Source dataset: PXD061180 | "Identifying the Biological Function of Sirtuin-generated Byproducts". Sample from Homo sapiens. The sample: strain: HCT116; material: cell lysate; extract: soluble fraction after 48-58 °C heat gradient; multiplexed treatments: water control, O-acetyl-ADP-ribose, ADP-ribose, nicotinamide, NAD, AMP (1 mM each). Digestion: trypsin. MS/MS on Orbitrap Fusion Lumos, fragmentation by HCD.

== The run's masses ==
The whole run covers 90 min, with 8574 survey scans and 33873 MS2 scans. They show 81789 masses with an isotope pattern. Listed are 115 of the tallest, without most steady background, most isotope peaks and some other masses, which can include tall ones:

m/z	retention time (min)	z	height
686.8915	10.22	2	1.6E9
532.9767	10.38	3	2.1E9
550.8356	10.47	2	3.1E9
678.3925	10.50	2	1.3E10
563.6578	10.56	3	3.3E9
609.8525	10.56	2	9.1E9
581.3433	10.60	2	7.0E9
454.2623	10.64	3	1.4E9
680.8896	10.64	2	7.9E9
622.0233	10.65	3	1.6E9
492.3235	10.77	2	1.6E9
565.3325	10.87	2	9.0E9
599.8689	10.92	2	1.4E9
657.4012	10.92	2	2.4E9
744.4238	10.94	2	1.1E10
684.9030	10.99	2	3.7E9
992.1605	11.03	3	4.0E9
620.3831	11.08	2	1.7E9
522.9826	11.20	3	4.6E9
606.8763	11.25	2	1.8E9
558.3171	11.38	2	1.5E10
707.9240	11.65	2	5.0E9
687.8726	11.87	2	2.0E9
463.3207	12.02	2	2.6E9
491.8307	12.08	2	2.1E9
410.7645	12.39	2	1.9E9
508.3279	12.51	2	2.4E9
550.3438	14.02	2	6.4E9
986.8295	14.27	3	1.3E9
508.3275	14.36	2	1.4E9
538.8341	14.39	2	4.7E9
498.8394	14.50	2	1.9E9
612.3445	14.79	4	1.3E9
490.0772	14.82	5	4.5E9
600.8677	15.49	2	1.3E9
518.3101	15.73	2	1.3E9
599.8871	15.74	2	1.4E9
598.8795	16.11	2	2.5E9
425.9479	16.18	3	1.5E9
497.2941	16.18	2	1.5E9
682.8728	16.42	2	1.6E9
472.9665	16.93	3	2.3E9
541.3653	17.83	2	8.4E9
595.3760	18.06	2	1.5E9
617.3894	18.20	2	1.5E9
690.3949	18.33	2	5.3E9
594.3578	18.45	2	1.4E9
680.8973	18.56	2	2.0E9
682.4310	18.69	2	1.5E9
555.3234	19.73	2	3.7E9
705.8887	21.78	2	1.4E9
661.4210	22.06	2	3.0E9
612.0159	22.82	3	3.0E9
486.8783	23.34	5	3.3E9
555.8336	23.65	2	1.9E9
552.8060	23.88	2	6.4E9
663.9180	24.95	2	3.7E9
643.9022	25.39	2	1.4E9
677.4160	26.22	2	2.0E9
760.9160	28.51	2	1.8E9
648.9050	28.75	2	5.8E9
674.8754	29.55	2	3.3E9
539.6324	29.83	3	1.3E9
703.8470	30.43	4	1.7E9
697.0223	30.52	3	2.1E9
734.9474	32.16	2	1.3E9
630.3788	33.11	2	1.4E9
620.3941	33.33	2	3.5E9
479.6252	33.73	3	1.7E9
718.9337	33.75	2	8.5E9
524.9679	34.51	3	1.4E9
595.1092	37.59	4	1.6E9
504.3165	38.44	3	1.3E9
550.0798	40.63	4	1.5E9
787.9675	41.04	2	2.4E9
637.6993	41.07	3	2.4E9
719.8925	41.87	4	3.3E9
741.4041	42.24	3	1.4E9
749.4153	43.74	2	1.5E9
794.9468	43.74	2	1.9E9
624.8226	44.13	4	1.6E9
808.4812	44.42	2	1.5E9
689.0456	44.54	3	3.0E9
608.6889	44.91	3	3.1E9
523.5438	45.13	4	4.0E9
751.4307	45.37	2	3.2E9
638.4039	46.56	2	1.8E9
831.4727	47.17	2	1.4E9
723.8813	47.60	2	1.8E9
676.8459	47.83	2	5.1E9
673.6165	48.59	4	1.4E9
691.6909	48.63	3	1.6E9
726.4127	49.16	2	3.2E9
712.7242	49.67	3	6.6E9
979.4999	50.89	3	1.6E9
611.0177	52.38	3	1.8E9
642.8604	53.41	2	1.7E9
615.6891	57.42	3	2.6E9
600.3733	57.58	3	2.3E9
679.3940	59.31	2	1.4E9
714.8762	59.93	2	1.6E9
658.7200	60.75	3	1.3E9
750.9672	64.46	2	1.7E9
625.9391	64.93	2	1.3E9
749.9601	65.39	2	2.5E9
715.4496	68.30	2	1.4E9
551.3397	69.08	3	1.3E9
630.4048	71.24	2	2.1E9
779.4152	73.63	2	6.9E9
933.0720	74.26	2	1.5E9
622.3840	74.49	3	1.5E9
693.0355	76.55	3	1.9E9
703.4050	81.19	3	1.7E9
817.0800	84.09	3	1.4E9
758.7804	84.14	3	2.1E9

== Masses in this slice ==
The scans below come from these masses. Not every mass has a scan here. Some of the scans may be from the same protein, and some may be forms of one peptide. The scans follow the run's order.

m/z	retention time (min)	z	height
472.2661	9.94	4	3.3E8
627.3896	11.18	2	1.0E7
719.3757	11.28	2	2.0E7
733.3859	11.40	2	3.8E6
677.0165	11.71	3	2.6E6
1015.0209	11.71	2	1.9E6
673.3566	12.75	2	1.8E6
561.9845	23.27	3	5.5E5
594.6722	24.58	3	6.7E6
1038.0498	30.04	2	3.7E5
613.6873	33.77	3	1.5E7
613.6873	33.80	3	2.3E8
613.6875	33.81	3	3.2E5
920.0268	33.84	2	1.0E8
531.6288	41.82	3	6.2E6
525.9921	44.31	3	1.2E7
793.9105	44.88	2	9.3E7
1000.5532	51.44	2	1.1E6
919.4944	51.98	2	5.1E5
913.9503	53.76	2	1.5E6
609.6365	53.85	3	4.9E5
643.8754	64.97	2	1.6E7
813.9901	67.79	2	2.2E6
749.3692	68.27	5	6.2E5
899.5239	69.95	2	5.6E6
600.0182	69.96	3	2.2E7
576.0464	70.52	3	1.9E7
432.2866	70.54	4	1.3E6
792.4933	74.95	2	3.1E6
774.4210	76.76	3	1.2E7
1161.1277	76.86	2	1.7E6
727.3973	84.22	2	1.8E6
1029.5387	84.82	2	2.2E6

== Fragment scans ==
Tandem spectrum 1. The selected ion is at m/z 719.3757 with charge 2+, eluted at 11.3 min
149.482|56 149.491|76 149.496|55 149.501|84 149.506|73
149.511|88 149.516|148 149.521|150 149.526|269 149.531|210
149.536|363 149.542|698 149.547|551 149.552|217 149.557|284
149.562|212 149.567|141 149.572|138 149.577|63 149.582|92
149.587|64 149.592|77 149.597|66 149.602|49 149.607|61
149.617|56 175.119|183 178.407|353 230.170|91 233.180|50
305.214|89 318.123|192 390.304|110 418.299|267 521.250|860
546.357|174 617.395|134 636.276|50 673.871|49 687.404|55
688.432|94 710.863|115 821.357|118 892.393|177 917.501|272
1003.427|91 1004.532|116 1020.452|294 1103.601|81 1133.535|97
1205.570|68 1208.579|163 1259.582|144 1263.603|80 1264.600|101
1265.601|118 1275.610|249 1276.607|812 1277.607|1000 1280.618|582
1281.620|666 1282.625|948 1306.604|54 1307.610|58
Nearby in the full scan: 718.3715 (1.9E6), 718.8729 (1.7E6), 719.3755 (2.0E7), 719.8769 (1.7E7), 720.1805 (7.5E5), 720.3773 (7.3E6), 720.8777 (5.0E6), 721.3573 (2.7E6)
Proposed peptide: (tmtpro)-LQAANDSVC(cam)R (confidence 0.99)
Protein: Biogenesis of lysosome-related organelles complex 1 subunit 5 (BLOC1S5, Q8TDH9)
Fragment annotation: y1 = 175.119; tag ion = 305.214; y2-NH3 = 318.123; a1 = 390.304; b1 = 418.299; y4 = 521.250; b2 = 546.357; b3 = 617.395; y5 = 636.276; b4 = 688.432; precursor-NH3++ = 710.863; y7 = 821.357; y8 = 892.393; b6 = 917.501; y9-NH3 = 1003.427; b7 = 1004.532; y9 = 1020.452; b8 = 1103.601

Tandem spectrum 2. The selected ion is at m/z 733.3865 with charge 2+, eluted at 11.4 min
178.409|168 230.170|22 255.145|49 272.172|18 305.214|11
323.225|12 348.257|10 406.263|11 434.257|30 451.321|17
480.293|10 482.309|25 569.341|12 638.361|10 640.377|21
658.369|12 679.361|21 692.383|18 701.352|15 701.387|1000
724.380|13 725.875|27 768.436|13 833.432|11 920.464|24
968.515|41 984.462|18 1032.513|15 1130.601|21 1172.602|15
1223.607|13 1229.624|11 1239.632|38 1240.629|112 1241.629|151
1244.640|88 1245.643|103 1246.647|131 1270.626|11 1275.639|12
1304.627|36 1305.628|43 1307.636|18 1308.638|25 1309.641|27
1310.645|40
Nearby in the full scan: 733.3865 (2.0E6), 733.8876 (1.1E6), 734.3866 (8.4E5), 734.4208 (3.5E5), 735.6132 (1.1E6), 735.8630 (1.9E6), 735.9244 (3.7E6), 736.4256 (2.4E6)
Proposed peptide: (tmtpro)-ESSAM(ox)ASPLPR (confidence 0.90)
Protein: 182 kDa tankyrase-1-binding protein (TNKS1BP1, Q9C0C2)
Fragment annotation: y2-NH3 = 255.145; y2 = 272.172; tag ion = 305.214; a1 = 406.263; b1 = 434.257; y4 = 482.309; y5 = 569.341; y6 = 640.377; b4 = 679.361; precursor-CH4SO++ = 701.387; precursor-H2O++ = 724.380; b6-CH4SO = 833.432; b7-CH4SO = 920.464; y10-CH4SO = 968.515; b7 = 984.462; y10 = 1032.513; b9-CH4SO = 1130.601

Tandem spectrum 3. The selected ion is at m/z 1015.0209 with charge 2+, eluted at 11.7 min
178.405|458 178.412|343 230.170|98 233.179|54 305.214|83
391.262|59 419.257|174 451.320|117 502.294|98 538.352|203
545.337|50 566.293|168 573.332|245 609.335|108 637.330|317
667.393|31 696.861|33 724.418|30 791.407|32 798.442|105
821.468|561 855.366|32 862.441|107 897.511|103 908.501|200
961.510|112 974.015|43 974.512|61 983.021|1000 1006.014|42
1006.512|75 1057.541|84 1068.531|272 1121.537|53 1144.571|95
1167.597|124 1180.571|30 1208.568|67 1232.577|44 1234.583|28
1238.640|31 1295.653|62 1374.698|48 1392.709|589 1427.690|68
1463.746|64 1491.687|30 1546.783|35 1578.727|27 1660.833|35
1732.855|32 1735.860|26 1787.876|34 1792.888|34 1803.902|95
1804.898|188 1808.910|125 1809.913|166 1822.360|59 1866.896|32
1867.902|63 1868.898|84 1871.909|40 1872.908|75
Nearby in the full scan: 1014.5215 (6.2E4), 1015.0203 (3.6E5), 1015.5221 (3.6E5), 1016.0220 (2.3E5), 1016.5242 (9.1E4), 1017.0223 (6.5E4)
Proposed peptide: (tmtpro)-NM(ox)APGAVC(cam)SPGESK(tmtpro) (confidence 0.99)
Protein: 182 kDa tankyrase-1-binding protein (TNKS1BP1, Q9C0C2)
Fragment annotation: tag ion = 305.214; a1 = 391.262; b1 = 419.257; y1 = 451.320; b2-CH4SO = 502.294; y2 = 538.352; b2 = 566.293; b3-CH4SO = 573.332; a3 = 609.335; b3 = 637.330; y3 = 667.393; y11++ = 696.861; y4 = 724.418; b5 = 791.407; b6-CH4SO = 798.442; y5 = 821.468; b6 = 862.441; b7-CH4SO = 897.511; y6 = 908.501; b7 = 961.510; precursor-CH4SO++ = 983.021; precursor-H2O++ = 1006.014; precursor-NH3++ = 1006.512; b8-CH4SO = 1057.541; y7 = 1068.531; b8 = 1121.537; b9-CH4SO = 1144.571; y8 = 1167.597; a9 = 1180.571; b9 = 1208.568; y9 = 1238.640; y10 = 1295.653; y11-H2O = 1374.698; y11 = 1392.709; b12-CH4SO = 1427.690; y12 = 1463.746; b12 = 1491.687; y13-CH4SO = 1546.783; b13 = 1578.727

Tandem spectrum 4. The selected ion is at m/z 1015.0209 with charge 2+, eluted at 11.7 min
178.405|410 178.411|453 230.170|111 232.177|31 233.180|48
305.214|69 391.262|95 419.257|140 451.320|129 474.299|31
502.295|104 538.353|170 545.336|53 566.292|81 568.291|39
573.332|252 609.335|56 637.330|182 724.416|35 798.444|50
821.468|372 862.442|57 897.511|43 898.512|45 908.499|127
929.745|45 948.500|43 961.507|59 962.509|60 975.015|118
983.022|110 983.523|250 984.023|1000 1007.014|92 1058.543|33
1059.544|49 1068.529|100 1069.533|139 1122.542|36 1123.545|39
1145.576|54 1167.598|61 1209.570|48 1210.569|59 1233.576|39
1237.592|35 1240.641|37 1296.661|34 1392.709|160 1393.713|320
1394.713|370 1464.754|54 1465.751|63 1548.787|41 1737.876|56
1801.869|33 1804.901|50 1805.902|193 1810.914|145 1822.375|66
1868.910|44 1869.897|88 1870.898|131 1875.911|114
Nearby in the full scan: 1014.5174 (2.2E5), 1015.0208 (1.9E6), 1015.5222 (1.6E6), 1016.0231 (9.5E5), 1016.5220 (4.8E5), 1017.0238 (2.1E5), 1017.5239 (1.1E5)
The same precursor as scan 3 and at about the same time. The peaks in common include that scan's y1, y2, y4, y5, y6, y7, y8 and y11.
Proposed peptide: (tmtpro)-NM(ox)APGAVC(cam)SPGESK(tmtpro) (confidence 0.99)
Protein: 182 kDa tankyrase-1-binding protein (TNKS1BP1, Q9C0C2)
Fragment annotation: tag ion = 305.214; a1 = 391.262; b1 = 419.257; y1 = 451.320; b2-CH4SO = 502.295; y2 = 538.353; b2 = 566.292; b3-CH4SO = 573.332; a3 = 609.335; b3 = 637.330; y4 = 724.416; b6-CH4SO = 798.444; y5 = 821.468; b6 = 862.442; b7-CH4SO = 897.511; b7-CH4SO isotope = 898.512; y6 = 908.499; b7 = 961.507; b7 isotope = 962.509; precursor-CH4SO++ = 983.022; precursor-CH4SO++ isotope = 983.523; y7 = 1068.529; y8 = 1167.598; y11 = 1392.709

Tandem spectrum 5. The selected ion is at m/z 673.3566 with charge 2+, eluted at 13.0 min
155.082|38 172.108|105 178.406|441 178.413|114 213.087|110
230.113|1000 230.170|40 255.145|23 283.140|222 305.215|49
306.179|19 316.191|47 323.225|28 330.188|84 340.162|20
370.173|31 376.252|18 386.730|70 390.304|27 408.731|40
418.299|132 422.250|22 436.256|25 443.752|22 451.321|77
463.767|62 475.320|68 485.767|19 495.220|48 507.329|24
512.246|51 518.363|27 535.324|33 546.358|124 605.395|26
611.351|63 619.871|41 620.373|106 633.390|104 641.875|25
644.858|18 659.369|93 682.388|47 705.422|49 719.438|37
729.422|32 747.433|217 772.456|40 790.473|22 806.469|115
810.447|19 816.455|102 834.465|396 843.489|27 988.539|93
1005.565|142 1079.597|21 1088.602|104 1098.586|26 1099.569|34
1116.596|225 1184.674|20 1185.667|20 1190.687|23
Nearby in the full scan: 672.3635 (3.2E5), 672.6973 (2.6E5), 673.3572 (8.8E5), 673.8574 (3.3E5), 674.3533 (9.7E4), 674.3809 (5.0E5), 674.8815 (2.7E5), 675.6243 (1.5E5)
Proposed peptide: (tmtpro)-LGASNSPGQPN (confidence 0.99)
Protein: RNA-binding protein 25 (RBM25, P49756)
Fragment annotation: internal-PG = 155.082; y2-NH3 = 213.087; y2 = 230.113; internal-PGQ = 283.140; tag ion = 305.215; y3-H2O = 340.162; internal-SPGQ = 370.173; a1 = 390.304; b1 = 418.299; b2 = 475.320; y5-NH3 = 495.220; y5 = 512.246; a3 = 518.363; b3 = 546.358; a4 = 605.395; b4 = 633.390; a5 = 719.438; b5-H2O = 729.422; b5 = 747.433; a6 = 806.469; b6-H2O = 816.455; b6 = 834.465; b8 = 988.539; a9 = 1088.602; b9-H2O = 1098.586; b9-NH3 = 1099.569; b9 = 1116.596

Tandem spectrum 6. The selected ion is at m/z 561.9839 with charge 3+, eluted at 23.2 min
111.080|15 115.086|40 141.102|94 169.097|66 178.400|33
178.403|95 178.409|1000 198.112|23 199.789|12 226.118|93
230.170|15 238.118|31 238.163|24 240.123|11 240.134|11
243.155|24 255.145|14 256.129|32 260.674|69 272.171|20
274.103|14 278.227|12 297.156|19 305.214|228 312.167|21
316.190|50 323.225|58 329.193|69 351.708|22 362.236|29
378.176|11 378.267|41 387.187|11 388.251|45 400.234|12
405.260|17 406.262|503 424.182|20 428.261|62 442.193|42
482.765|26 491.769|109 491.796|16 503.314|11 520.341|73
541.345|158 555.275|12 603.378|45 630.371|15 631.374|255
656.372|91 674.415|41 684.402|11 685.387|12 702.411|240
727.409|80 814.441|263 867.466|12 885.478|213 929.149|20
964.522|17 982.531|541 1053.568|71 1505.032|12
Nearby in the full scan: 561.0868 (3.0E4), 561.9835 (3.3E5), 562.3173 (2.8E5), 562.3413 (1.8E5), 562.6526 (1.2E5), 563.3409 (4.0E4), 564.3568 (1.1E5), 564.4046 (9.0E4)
Proposed peptide: (tmtpro)-TPQAPASAN(deam)LVGPR (confidence 0.99)
Protein: Serine/arginine repetitive matrix protein 2 (SRRM2, Q9UQ35)
Fragment annotation: internal-AP-CO = 141.102; internal-AP = 169.097; internal-PQ = 226.118; internal-PAS-H2O = 238.118; internal-APA = 240.134; y2-NH3 = 255.145; internal-PAS = 256.129; y2 = 272.171; internal-SAN(deam) = 274.103; internal-PQA = 297.156; tag ion = 305.214; y3-NH3 = 312.167; y3 = 329.193; a1 = 378.267; internal-SAN(deam)L = 387.187; b1 = 406.262; y4 = 428.261; internal-PASAN(deam) = 442.193; y10-H2O++ = 482.765; y10++ = 491.769; b2 = 503.314; y5 = 541.345; internal-PASAN(deam)L = 555.275; a3 = 603.378; b3 = 631.374; y6 = 656.372; a4 = 674.415; b4-H2O = 684.402; b4-NH3 = 685.387; b4 = 702.411; y7 = 727.409; y8 = 814.441; y9-H2O = 867.466; y9 = 885.478; y10-H2O = 964.522; y10 = 982.531; y11 = 1053.568

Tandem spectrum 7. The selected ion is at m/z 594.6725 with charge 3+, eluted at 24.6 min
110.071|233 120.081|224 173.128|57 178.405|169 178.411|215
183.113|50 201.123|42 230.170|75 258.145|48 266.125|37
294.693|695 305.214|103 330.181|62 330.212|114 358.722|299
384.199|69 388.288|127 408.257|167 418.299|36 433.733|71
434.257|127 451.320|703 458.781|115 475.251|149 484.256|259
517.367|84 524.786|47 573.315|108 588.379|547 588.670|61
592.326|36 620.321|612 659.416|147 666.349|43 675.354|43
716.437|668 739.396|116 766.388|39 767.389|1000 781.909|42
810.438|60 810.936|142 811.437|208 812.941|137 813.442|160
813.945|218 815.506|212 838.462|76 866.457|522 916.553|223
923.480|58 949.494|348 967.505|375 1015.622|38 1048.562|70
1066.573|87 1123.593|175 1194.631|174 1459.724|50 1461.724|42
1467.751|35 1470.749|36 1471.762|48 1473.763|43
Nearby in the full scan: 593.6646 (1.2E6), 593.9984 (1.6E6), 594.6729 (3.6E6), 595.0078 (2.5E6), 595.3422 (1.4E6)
Proposed peptide: (tmtpro)-EGEFVTVGAHK(tmtpro) (confidence 0.99)
Protein: Kinesin-like protein KIF13B (KIF13B, Q9NQT8)
Fragment annotation: Imm-H = 110.071; Imm-F = 120.081; internal-VT-CO = 173.128; internal-VT-H2O = 183.113; internal-VT = 201.123; internal-TVG = 258.145; internal-GAH = 266.125; y2++ = 294.693; tag ion = 305.214; y3++ = 330.212; y4++ = 358.722; y5++ = 408.257; b1 = 434.257; y1 = 451.320; y6++ = 458.781; y2 = 588.379; precursor-H2O+++ = 588.670; a3 = 592.326; b3 = 620.321; y3 = 659.416; b10++ = 666.349; y4 = 716.437; a4 = 739.396; b4 = 767.389; y5 = 815.506; a5 = 838.462; b5 = 866.457; y6 = 916.553; b6-H2O = 949.494; b6 = 967.505; y7 = 1015.622; b7-H2O = 1048.562; b7 = 1066.573; b8 = 1123.593; b9 = 1194.631

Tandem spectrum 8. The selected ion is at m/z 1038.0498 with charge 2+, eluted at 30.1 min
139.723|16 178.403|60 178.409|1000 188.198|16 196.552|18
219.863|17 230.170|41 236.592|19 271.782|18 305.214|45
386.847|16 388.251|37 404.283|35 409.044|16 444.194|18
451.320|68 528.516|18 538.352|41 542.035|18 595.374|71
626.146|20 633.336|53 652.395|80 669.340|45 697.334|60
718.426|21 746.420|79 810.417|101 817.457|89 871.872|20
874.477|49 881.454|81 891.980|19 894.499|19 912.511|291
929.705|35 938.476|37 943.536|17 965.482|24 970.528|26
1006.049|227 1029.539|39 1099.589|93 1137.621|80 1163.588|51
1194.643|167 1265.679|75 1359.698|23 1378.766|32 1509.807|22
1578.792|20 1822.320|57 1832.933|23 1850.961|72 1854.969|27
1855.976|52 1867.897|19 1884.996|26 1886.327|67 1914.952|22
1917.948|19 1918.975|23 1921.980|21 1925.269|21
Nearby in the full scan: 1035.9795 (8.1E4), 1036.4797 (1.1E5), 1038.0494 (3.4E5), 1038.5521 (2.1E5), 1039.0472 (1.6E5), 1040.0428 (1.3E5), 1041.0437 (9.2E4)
Proposed peptide: (tmtpro)-M(ox)NMLAGPQPYGGSK(tmtpro) (confidence 0.95)
Protein: 182 kDa tankyrase-1-binding protein (TNKS1BP1, Q9C0C2)
Fragment annotation: tag ion = 305.214; y1 = 451.320; y2 = 538.352; y3 = 595.374; b3-CH4SO = 633.336; y4 = 652.395; a3 = 669.340; b3 = 697.334; b4-CH4SO = 746.420; b4 = 810.417; b5-CH4SO = 817.457; b6-CH4SO = 874.477; b5 = 881.454; y6-H2O = 894.499; y6 = 912.511; b6 = 938.476; precursor-CH4SO++ = 1006.049; precursor-NH3++ = 1029.539; b8-CH4SO = 1099.589; y8 = 1137.621; b8 = 1163.588; y9 = 1194.643; y10 = 1265.679; b10-CH4SO = 1359.698; y11 = 1378.766; y12 = 1509.807

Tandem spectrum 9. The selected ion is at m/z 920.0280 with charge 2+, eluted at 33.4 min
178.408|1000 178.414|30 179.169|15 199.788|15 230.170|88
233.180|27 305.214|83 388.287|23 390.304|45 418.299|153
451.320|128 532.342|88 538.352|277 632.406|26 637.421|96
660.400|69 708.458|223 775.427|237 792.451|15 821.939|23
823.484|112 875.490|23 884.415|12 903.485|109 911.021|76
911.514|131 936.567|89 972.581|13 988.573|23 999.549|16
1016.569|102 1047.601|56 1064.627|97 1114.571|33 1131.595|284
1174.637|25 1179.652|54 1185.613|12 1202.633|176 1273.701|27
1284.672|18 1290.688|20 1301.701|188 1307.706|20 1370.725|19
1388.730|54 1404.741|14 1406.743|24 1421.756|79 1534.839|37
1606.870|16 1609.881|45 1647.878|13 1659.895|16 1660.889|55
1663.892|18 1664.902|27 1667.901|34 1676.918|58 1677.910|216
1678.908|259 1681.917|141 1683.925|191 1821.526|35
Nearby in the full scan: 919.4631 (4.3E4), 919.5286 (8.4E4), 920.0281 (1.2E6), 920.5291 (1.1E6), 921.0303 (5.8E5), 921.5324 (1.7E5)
Proposed peptide: (tmtpro)-LNQDQLDAVSK(tmtpro) (confidence 0.99)
Protein: Caprin-1 (CAPRIN1, Q14444)
Fragment annotation: tag ion = 305.214; a1 = 390.304; b1 = 418.299; y1 = 451.320; b2 = 532.342; y2 = 538.352; a3 = 632.406; y3 = 637.421; b3 = 660.400; y4 = 708.458; b4 = 775.427; y5 = 823.484; a5 = 875.490; b5 = 903.485; precursor-H2O++ = 911.021; precursor-NH3++ = 911.514; y6 = 936.567; a6 = 988.573; b6-NH3 = 999.549; b6 = 1016.569; y7-NH3 = 1047.601; y7 = 1064.627; b7-NH3 = 1114.571; b7 = 1131.595; a8 = 1174.637; y8 = 1179.652; b8-NH3 = 1185.613; b8 = 1202.633; a9 = 1273.701; b9-NH3 = 1284.672; y9-NH3 = 1290.688; b9 = 1301.701; y9 = 1307.706; b10-H2O = 1370.725; b10 = 1388.730; y10-NH3 = 1404.741; y10 = 1421.756

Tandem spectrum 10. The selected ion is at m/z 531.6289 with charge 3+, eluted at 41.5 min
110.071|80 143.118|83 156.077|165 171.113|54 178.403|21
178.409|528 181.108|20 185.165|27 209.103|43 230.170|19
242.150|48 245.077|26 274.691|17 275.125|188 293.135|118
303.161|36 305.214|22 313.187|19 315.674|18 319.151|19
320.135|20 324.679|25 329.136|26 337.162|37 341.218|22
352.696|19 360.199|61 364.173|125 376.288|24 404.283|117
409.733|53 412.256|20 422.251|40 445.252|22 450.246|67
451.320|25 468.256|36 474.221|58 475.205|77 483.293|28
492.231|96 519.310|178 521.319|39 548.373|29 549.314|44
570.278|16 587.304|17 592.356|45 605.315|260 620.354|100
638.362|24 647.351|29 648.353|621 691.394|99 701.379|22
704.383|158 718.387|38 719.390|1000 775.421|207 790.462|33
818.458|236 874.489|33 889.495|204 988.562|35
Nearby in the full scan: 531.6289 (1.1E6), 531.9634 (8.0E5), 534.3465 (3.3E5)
Proposed peptide: (tmtpro)-VDEAVAVLQAHH (confidence 0.99)
Protein: Polyadenylate-binding protein 4 (PABPC4, Q13310)
Fragment annotation: Imm-H = 110.071; internal-AV-CO = 143.118; y1 = 156.077; internal-AV = 171.113; internal-AH-CO = 181.108; internal-AH = 209.103; internal-LQ = 242.150; internal-DE = 245.077; y2-H2O = 275.125; y2 = 293.135; y5++ = 303.161; tag ion = 305.214; internal-LQA = 313.187; internal-QAH = 337.162; internal-VLQ = 341.218; y6++ = 352.696; y3 = 364.173; a1 = 376.288; b1 = 404.283; internal-AVLQ = 412.256; internal-LQAH = 450.246; y4-H2O = 474.221; y4-NH3 = 475.205; y4 = 492.231; b2 = 519.310; y5 = 605.315; a3 = 620.354; b3 = 648.353; a4 = 691.394; b4-H2O = 701.379; y6 = 704.383; b4 = 719.390; y7 = 775.421; a5 = 790.462; b5 = 818.458; y8 = 874.489; b6 = 889.495; b7 = 988.562

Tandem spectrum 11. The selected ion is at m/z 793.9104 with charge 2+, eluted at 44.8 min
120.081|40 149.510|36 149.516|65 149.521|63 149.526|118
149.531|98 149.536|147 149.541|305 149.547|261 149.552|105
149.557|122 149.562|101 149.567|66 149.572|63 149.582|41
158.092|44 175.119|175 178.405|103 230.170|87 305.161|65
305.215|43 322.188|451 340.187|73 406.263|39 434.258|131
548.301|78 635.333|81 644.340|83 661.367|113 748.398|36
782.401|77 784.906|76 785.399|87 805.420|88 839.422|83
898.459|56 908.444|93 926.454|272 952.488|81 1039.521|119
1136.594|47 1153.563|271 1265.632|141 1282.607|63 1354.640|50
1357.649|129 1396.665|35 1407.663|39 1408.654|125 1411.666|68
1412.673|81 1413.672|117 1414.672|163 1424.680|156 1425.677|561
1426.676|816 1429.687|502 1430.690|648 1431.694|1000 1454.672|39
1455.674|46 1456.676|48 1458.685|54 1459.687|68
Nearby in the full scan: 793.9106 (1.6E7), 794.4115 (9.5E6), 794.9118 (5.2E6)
Proposed peptide: (tmtpro)-ENSFGSPLEFR (confidence 0.99)
Protein: Serine/arginine repetitive matrix protein 2 (SRRM2, Q9UQ35)
Fragment annotation: Imm-F = 120.081; y1-NH3 = 158.092; y1 = 175.119; y2-NH3 = 305.161; tag ion = 305.215; y2 = 322.188; internal-PLE = 340.187; a1 = 406.263; b1 = 434.258; b2 = 548.301; b3 = 635.333; y5-NH3 = 644.340; y5 = 661.367; y6 = 748.398; b4 = 782.401; precursor-H2O++ = 784.906; precursor-NH3++ = 785.399; y7 = 805.420; b5 = 839.422; a6 = 898.459; b6-H2O = 908.444; b6 = 926.454; y8 = 952.488; y9 = 1039.521; b8 = 1136.594; y10 = 1153.563; b9 = 1265.632

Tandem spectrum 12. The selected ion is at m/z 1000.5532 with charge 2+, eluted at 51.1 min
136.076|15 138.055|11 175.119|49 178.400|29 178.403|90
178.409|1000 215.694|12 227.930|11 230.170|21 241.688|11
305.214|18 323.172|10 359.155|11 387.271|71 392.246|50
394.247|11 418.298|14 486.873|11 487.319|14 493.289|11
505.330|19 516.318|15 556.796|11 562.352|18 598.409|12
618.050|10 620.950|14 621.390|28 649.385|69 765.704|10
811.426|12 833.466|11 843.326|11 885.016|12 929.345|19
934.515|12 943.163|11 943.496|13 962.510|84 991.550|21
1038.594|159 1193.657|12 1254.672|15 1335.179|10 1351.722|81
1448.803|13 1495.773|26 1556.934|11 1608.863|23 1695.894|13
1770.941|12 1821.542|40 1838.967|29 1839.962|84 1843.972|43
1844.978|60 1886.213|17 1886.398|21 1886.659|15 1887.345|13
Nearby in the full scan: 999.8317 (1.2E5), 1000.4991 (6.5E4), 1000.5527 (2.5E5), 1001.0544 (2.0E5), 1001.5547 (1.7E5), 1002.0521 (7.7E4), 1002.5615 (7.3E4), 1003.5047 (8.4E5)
Proposed peptide: (tmtpro)-SLGSPSEPPQTLDLVR (confidence 0.99)
Protein: Regulation of nuclear pre-mRNA domain-containing protein 1A (RPRD1A, Q96P16)
Fragment annotation: y1 = 175.119; tag ion = 305.214; internal-PPQ = 323.172; y3 = 387.271; b1 = 392.246; b2-H2O = 487.319; b2 = 505.330; b3 = 562.352; a4 = 621.390; b4 = 649.385; b6 = 833.466; a7 = 934.515; b7 = 962.510; precursor-H2O++ = 991.550; y9 = 1038.594; y11 = 1254.672; y12 = 1351.722; y14 = 1495.773; y15 = 1608.863

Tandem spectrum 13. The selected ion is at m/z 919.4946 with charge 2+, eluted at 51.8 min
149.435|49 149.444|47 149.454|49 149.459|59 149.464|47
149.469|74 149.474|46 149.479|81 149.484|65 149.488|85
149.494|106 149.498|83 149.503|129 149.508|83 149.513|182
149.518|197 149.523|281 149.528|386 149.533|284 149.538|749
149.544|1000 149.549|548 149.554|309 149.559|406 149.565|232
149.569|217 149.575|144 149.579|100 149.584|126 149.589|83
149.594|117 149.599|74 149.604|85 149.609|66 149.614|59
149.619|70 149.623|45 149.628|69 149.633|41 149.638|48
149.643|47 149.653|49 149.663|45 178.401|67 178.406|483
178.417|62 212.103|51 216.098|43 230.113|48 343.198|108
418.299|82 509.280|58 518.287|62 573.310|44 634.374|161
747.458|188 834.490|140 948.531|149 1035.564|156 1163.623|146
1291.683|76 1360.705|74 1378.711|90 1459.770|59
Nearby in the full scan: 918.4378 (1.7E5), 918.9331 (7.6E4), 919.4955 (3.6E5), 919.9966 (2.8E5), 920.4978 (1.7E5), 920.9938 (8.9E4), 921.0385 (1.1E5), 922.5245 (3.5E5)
Proposed peptide: (tmtpro)-LSELSNSQQSVQTL (confidence 0.99)
Protein: Regulation of nuclear pre-mRNA domain-containing protein 1A (RPRD1A, Q96P16) (or a close relative)
Fragment annotation: y3-H2O = 343.198; b1 = 418.299; b3 = 634.374; b4 = 747.458; b5 = 834.490; b6 = 948.531; b7 = 1035.564; b8 = 1163.623; b9 = 1291.683; b10-H2O = 1360.705; b10 = 1378.711; b11-H2O = 1459.770

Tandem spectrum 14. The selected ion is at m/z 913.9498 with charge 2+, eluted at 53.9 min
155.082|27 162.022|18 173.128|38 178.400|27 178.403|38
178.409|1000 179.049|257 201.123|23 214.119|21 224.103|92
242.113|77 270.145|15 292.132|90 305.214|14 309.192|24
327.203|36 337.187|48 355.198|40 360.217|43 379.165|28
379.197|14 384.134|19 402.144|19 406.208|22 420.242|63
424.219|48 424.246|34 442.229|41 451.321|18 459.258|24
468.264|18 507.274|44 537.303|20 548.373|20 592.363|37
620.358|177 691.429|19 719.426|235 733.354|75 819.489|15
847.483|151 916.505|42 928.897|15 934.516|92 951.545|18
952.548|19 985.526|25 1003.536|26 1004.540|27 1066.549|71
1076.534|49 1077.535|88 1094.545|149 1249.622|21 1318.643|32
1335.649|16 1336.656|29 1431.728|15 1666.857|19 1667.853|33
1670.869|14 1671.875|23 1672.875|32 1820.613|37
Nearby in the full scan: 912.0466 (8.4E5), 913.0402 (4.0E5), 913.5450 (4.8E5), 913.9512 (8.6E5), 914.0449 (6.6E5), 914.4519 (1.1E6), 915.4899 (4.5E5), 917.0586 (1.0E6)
Proposed peptide: (tmtpro)-DSLVQSC(cam)PGSLSLC(cam) (confidence 0.99)
Protein: Serine/arginine repetitive matrix protein 2 (SRRM2, Q9UQ35)
Fragment annotation: internal-PG = 155.082; internal-SL-CO = 173.128; y1 = 179.049; internal-SL = 201.123; internal-PGS-H2O = 224.103; internal-PGS = 242.113; y2 = 292.132; tag ion = 305.214; internal-PGSL = 355.198; y3 = 379.165; internal-SC(cam)PG = 402.144; b1 = 420.242; internal-PGSLS = 442.229; b2 = 507.274; a3 = 592.363; b3 = 620.358; a4 = 691.429; b4 = 719.426; y7 = 733.354; a5 = 819.489; b5 = 847.483; b6-H2O = 916.505; b6 = 934.516; a7 = 1066.549; b7-H2O = 1076.534; b7 = 1094.545; b10 = 1335.649

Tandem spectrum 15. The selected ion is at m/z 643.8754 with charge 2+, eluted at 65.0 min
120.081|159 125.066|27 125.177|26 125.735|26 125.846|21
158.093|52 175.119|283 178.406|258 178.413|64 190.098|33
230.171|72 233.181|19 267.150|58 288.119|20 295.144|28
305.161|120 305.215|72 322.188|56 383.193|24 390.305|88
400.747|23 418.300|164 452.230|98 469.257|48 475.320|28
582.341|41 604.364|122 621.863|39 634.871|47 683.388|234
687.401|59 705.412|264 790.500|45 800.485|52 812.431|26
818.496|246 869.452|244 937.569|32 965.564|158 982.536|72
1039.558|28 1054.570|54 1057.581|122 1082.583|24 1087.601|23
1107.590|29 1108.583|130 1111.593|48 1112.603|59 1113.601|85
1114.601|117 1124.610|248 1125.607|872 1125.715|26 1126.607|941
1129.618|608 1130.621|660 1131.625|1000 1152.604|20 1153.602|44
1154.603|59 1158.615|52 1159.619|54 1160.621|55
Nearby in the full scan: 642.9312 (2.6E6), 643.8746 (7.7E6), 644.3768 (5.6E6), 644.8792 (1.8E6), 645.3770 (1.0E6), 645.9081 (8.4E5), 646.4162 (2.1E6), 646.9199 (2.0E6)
Proposed peptide: (tmtpro)-IGETIFFR (confidence 0.99)
Protein: NADH-cytochrome b5 reductase 2 (CYB5R2, Q6BCY4)
Fragment annotation: Imm-F = 120.081; y1-NH3 = 158.093; y1 = 175.119; internal-GET = 288.119; y2-NH3 = 305.161; tag ion = 305.215; y2 = 322.188; a1 = 390.305; b1 = 418.300; y3-NH3 = 452.230; y3 = 469.257; b2 = 475.320; y4 = 582.341; b3 = 604.364; precursor-H2O++ = 634.871; y5 = 683.388; b4-H2O = 687.401; b4 = 705.412; a5 = 790.500; b5-H2O = 800.485; y6 = 812.431; b5 = 818.496; y7 = 869.452; a6 = 937.569; b6 = 965.564

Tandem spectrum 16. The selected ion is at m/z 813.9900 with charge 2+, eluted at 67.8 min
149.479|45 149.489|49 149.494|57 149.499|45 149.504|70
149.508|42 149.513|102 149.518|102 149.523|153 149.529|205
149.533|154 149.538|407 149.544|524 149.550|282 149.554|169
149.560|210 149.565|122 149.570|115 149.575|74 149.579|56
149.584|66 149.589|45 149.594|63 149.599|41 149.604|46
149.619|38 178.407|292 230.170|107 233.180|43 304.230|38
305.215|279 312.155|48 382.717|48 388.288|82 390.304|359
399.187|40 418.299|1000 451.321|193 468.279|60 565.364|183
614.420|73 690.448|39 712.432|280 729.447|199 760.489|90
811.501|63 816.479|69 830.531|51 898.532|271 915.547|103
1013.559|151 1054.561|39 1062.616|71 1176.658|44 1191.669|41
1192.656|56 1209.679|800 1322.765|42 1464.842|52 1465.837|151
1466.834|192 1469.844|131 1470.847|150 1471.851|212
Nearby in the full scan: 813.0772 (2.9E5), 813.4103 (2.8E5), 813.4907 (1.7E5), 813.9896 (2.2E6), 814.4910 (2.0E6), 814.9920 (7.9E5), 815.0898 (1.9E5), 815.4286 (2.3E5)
Proposed peptide: (tmtpro)-LPVDSVFNK(tmtpro) (confidence 0.99)
Protein: RNA-binding protein 25 (RBM25, P49756)
Fragment annotation: tag ion = 305.215; internal-PVD = 312.155; a1 = 390.304; internal-PVDS = 399.187; b1 = 418.299; y1 = 451.321; y2 = 565.364; b3 = 614.420; y3 = 712.432; b4 = 729.447; y4 = 811.501; b5 = 816.479; y5 = 898.532; b6 = 915.547; y6 = 1013.559; b7 = 1062.616; b8 = 1176.658; y8-H2O = 1191.669; y8-NH3 = 1192.656; y8 = 1209.679

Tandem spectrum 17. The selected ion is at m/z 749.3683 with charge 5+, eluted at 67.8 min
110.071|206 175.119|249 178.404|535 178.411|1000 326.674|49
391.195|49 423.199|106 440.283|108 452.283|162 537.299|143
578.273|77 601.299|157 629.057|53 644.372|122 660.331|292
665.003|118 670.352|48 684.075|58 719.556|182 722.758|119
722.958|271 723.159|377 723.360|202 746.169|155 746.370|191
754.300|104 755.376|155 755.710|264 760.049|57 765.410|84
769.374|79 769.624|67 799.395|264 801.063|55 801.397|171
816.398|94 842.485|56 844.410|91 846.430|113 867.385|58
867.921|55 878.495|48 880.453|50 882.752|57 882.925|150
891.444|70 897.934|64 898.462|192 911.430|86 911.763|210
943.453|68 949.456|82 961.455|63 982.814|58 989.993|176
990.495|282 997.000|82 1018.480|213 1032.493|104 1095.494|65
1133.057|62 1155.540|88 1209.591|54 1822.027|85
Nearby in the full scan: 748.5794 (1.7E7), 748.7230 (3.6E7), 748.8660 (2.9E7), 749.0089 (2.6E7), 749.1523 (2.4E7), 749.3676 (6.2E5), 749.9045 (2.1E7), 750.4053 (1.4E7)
Proposed peptide: no reliable match

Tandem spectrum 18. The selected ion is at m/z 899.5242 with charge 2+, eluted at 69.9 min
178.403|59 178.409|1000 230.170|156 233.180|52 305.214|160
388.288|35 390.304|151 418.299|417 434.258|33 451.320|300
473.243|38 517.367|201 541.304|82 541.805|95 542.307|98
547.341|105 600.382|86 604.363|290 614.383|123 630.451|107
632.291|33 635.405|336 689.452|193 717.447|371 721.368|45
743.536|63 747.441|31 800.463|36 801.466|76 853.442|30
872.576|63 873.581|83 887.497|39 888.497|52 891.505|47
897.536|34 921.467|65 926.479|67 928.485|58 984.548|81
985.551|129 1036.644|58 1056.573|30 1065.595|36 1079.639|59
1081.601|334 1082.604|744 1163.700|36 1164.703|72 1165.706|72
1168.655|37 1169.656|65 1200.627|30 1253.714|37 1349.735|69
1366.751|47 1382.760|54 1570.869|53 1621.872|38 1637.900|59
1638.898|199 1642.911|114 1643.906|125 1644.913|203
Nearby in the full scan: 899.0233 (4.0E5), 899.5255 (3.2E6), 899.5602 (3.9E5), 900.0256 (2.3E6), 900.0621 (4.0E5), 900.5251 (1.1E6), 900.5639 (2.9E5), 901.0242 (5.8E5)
Proposed peptide: (tmtpro)-LEGLPPSWYK(tmtpro) (confidence 0.99)
Protein: Polyglutamine-binding protein 1 (PQBP1, O60828)
Fragment annotation: tag ion = 305.214; a1 = 390.304; b1 = 418.299; y1 = 451.320; y6++ = 541.304; y6++ isotope = 541.805; y6++ 2nd isotope = 542.307; b2 = 547.341; b3 = 604.363; y2 = 614.383; a4 = 689.452; b4 = 717.447; y3 = 800.463; y4 = 887.497; y5 = 984.548; y6 = 1081.601
Probably mixed in: (tmtpro)-IVILEYQPSK(tmtpro), charge 2, m/z 899.55; its peaks: b2 = 517.367; b3 = 630.451; y3 = 635.405; b4 = 743.536; b5 = 872.576; b7 = 1163.700; y7 = 1168.655

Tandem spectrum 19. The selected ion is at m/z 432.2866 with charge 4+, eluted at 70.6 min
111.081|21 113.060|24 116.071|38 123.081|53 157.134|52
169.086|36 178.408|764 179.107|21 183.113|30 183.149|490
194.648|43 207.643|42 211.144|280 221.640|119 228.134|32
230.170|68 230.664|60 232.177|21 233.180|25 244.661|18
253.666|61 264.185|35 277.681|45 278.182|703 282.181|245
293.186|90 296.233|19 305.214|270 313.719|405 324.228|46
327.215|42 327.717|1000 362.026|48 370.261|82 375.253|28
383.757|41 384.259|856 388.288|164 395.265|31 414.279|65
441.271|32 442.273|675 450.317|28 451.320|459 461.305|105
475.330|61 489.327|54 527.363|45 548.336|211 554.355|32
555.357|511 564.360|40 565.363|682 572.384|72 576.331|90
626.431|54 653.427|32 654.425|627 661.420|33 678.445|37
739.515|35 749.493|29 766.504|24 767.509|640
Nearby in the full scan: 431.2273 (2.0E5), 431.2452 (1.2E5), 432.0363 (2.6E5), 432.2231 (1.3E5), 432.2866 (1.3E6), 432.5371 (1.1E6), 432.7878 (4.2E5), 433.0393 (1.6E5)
Proposed peptide: (tmtpro)-HLVLPIALNK(tmtpro) (confidence 0.99)
Protein: Integrator complex subunit 14 (INTS14, Q96SY0)
Fragment annotation: internal-LP-CO = 183.149; internal-LP = 211.144; b1++ = 221.640; internal-LN = 228.134; b2++ = 278.182; internal-PIA = 282.181; tag ion = 305.214; internal-LPI = 324.228; b3++ = 327.717; b4++ = 384.259; internal-LPIA = 395.265; a1 = 414.279; b1 = 442.273; y1 = 451.320; b6++ = 489.327; a2 = 527.363; y2-NH3 = 548.336; b2 = 555.357; y2 = 565.363; b8-H2O++ = 572.384; a3 = 626.431; b3 = 654.425; y3-NH3 = 661.420; y3 = 678.445; a4 = 739.515; b4 = 767.509

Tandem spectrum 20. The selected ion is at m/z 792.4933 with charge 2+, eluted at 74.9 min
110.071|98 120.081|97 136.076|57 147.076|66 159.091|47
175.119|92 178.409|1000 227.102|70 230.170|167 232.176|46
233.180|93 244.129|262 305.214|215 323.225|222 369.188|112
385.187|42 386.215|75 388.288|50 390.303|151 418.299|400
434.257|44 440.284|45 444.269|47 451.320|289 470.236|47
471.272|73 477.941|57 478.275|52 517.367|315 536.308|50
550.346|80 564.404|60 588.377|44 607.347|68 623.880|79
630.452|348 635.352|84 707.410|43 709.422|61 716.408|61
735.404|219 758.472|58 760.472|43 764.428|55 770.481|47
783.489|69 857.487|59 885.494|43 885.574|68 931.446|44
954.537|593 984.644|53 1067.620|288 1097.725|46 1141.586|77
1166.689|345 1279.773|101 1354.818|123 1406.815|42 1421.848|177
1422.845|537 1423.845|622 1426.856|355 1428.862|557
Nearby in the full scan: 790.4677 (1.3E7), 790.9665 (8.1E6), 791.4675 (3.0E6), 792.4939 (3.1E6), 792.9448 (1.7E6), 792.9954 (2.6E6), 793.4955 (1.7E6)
Proposed peptide: (tmtpro)-LVLPSAVLTPNR (confidence 0.99)
Protein: WD repeat, SAM and U-box domain-containing protein 1 (WDSUB1, Q8N9V3)
Fragment annotation: y1 = 175.119; tag ion = 305.214; y3-NH3 = 369.188; y3 = 386.215; a1 = 390.303; b1 = 418.299; y4-NH3 = 470.236; b2 = 517.367; b3 = 630.452; precursor-H2O++ = 783.489; y8 = 857.487; b6 = 885.574; y9 = 954.537; b7 = 984.644; y10 = 1067.620; b8 = 1097.725; y11 = 1166.689

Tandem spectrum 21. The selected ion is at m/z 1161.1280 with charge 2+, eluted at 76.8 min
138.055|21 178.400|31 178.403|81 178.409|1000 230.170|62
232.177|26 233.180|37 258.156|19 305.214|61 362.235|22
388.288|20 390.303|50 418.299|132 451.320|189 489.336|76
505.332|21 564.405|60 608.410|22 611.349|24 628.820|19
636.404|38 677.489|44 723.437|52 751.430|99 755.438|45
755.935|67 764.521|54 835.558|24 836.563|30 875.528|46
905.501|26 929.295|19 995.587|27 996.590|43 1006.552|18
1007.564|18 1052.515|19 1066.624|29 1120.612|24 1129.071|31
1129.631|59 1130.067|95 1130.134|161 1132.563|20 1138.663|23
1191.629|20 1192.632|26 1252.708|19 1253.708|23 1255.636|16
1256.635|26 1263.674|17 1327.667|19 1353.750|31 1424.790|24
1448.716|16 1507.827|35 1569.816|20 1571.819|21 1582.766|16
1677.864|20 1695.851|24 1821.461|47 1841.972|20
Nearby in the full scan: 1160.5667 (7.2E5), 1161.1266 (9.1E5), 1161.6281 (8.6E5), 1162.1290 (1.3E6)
Proposed peptide: (tmtpro)-LAFDM(ox)ATNAAC(cam)ASLLK(tmtpro) (confidence 0.99)
Protein: Osteoclast-stimulating factor 1 (OSTF1, Q92882)
Fragment annotation: tag ion = 305.214; a1 = 390.303; b1 = 418.299; y1 = 451.320; b2 = 489.336; y2 = 564.405; a3 = 608.410; b3 = 636.404; y3 = 677.489; a4 = 723.437; b4 = 751.430; y4 = 764.521; y5 = 835.558; b6-CH4SO = 905.501; y6 = 995.587; b7-CH4SO = 1006.552; b7-CH4SO isotope = 1007.564; y7 = 1066.624; b9-CH4SO = 1191.629; b9-CH4SO isotope = 1192.632; b9 = 1255.636

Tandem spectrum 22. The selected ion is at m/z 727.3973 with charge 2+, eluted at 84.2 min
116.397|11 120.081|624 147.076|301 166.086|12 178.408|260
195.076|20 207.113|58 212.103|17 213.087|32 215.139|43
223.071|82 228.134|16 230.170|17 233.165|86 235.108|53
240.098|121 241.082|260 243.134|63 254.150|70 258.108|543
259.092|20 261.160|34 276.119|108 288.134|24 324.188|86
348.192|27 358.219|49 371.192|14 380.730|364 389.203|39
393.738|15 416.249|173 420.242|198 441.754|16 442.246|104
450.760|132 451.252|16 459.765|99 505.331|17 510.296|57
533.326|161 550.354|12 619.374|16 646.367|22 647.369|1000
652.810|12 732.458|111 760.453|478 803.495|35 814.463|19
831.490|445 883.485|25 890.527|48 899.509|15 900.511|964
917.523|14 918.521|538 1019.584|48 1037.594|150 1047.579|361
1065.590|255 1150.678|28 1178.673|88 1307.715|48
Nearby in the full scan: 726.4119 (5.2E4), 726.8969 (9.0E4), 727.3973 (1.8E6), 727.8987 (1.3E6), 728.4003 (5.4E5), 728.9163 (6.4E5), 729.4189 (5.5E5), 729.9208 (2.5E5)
Proposed peptide: (tmtpro)-DINLASFIEQ (confidence 0.99)
Protein: Pterin-4-alpha-carbinolamine dehydratase (PCBD1, P61457)
Fragment annotation: Imm-F = 120.081; y1 = 147.076; internal-SF-CO = 207.113; internal-IE-CO = 215.139; internal-IN = 228.134; internal-FI-CO = 233.165; internal-SF = 235.108; internal-IE = 243.134; y2-H2O = 258.108; y2-NH3 = 259.092; internal-FI = 261.160; y2 = 276.119; internal-SFI = 348.192; y3-H2O = 371.192; y3 = 389.203; b1 = 420.242; a2 = 505.331; b2 = 533.326; a3 = 619.374; b3 = 647.369; a4 = 732.458; b4 = 760.453; a5 = 803.495; b5-NH3 = 814.463; b5 = 831.490; a6 = 890.527; b6-H2O = 900.511; b6 = 918.521; a7 = 1037.594; b7-H2O = 1047.579; b7 = 1065.590; a8 = 1150.678; b8 = 1178.673; b9 = 1307.715

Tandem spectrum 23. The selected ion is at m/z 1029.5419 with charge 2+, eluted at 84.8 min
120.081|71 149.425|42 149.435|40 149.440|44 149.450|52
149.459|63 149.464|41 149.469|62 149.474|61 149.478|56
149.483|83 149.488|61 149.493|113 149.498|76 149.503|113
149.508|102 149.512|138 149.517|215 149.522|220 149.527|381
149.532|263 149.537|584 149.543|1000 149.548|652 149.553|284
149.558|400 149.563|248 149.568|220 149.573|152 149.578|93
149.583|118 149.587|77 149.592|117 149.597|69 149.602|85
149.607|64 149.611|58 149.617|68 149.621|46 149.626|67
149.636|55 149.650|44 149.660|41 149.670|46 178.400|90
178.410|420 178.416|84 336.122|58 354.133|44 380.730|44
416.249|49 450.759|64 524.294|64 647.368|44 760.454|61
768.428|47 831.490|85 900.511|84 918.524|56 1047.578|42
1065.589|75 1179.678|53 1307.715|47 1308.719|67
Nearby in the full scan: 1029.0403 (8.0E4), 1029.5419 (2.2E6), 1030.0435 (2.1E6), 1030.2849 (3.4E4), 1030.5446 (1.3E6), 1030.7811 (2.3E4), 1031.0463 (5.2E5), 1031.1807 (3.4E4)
Relative to scan 22, the neutral mass is about 604.29 Da heavier. The peaks in common include that scan's b3, b4, b5, b6, b7 and b9.
Proposed peptide: (tmtpro)-DINLASFIEQVAVSM(ox)T (confidence 0.90)
Protein: Pterin-4-alpha-carbinolamine dehydratase (PCBD1, P61457)
Fragment annotation: Imm-F = 120.081; y3-H2O = 336.122; y3 = 354.133; b3 = 647.368; b4 = 760.454; b5 = 831.490; b6-H2O = 900.511; b6 = 918.524; b7-H2O = 1047.578; b7 = 1065.589; b9 = 1307.715; b9 isotope = 1308.719

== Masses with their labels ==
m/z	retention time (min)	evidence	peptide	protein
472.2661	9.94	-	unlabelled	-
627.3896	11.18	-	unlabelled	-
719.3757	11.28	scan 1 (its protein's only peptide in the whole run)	(tmtpro)-LQAANDSVC(cam)R	BLOC1S5 (rests on one peptide)
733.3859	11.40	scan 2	(tmtpro)-ESSAM(ox)ASPLPR	TNKS1BP1
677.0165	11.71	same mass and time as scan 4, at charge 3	(tmtpro)-NM(ox)APGAVC(cam)SPGESK(tmtpro)	TNKS1BP1
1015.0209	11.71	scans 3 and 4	(tmtpro)-NM(ox)APGAVC(cam)SPGESK(tmtpro)	TNKS1BP1
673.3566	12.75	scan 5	(tmtpro)-LGASNSPGQPN	RBM25
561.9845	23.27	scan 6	(tmtpro)-TPQAPASAN(deam)LVGPR	SRRM2
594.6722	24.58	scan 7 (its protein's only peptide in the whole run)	(tmtpro)-EGEFVTVGAHK(tmtpro)	KIF13B (rests on one peptide)
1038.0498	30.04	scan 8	(tmtpro)-M(ox)NMLAGPQPYGGSK(tmtpro)	TNKS1BP1
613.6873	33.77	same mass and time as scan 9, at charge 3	(tmtpro)-LNQDQLDAVSK(tmtpro)	CAPRIN1
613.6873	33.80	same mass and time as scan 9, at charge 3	(tmtpro)-LNQDQLDAVSK(tmtpro)	CAPRIN1
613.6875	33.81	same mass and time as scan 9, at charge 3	(tmtpro)-LNQDQLDAVSK(tmtpro)	CAPRIN1
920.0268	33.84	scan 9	(tmtpro)-LNQDQLDAVSK(tmtpro)	CAPRIN1
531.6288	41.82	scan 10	(tmtpro)-VDEAVAVLQAHH	PABPC4
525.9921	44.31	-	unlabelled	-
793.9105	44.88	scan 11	(tmtpro)-ENSFGSPLEFR	SRRM2
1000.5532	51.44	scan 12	(tmtpro)-SLGSPSEPPQTLDLVR	RPRD1A
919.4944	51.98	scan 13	(tmtpro)-LSELSNSQQSVQTL	RPRD1A (or a close relative)
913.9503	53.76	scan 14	(tmtpro)-DSLVQSC(cam)PGSLSLC(cam)	SRRM2
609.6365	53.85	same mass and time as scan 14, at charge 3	(tmtpro)-DSLVQSC(cam)PGSLSLC(cam)	SRRM2
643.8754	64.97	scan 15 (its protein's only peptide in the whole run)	(tmtpro)-IGETIFFR	CYB5R2 (rests on one peptide)
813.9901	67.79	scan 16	(tmtpro)-LPVDSVFNK(tmtpro)	RBM25
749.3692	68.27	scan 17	unlabelled	-
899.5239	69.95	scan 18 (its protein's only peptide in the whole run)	(tmtpro)-LEGLPPSWYK(tmtpro)	PQBP1 (rests on one peptide)
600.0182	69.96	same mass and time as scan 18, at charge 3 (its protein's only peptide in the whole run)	(tmtpro)-LEGLPPSWYK(tmtpro)	PQBP1 (rests on one peptide)
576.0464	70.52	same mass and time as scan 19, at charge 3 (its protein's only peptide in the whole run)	(tmtpro)-HLVLPIALNK(tmtpro)	INTS14 (rests on one peptide)
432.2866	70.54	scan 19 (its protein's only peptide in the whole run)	(tmtpro)-HLVLPIALNK(tmtpro)	INTS14 (rests on one peptide)
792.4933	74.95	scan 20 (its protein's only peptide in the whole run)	(tmtpro)-LVLPSAVLTPNR	WDSUB1 (rests on one peptide)
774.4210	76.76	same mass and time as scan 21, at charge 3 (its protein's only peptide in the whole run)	(tmtpro)-LAFDM(ox)ATNAAC(cam)ASLLK(tmtpro)	OSTF1 (rests on one peptide)
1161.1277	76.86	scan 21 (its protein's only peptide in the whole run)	(tmtpro)-LAFDM(ox)ATNAAC(cam)ASLLK(tmtpro)	OSTF1 (rests on one peptide)
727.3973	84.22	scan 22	(tmtpro)-DINLASFIEQ	PCBD1
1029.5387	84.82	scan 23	(tmtpro)-DINLASFIEQVAVSM(ox)T	PCBD1

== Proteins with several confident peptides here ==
- Scans 2, 3, 4 and 8: 3 peptides of 182 kDa tankyrase-1-binding protein (TNKS1BP1, Q9C0C2). These scans cover residues 8-18, 81-94 and 1289-1302 of its 1729 residues.
- Scans 5 and 16: 2 peptides of RNA-binding protein 25 (RBM25, P49756). These scans cover residues 672-682 and 689-697 of its 843 residues.
- Scans 6, 11 and 14: 3 peptides of Serine/arginine repetitive matrix protein 2 (SRRM2, Q9UQ35). These scans cover residues 1023-1036, 1324-1334 and 2329-2342 of its 2752 residues.
- Scans 12 and 13: 2 peptides of Regulation of nuclear pre-mRNA domain-containing protein 1A (RPRD1A, Q96P16). These scans cover residues 13-26 and 153-168 of its 312 residues. 1 of the peptides could also come from a close relative.
- Scans 22 and 23: 2 peptides of Pterin-4-alpha-carbinolamine dehydratase (PCBD1, P61457). These scans cover residues 89-104 of its 104 residues.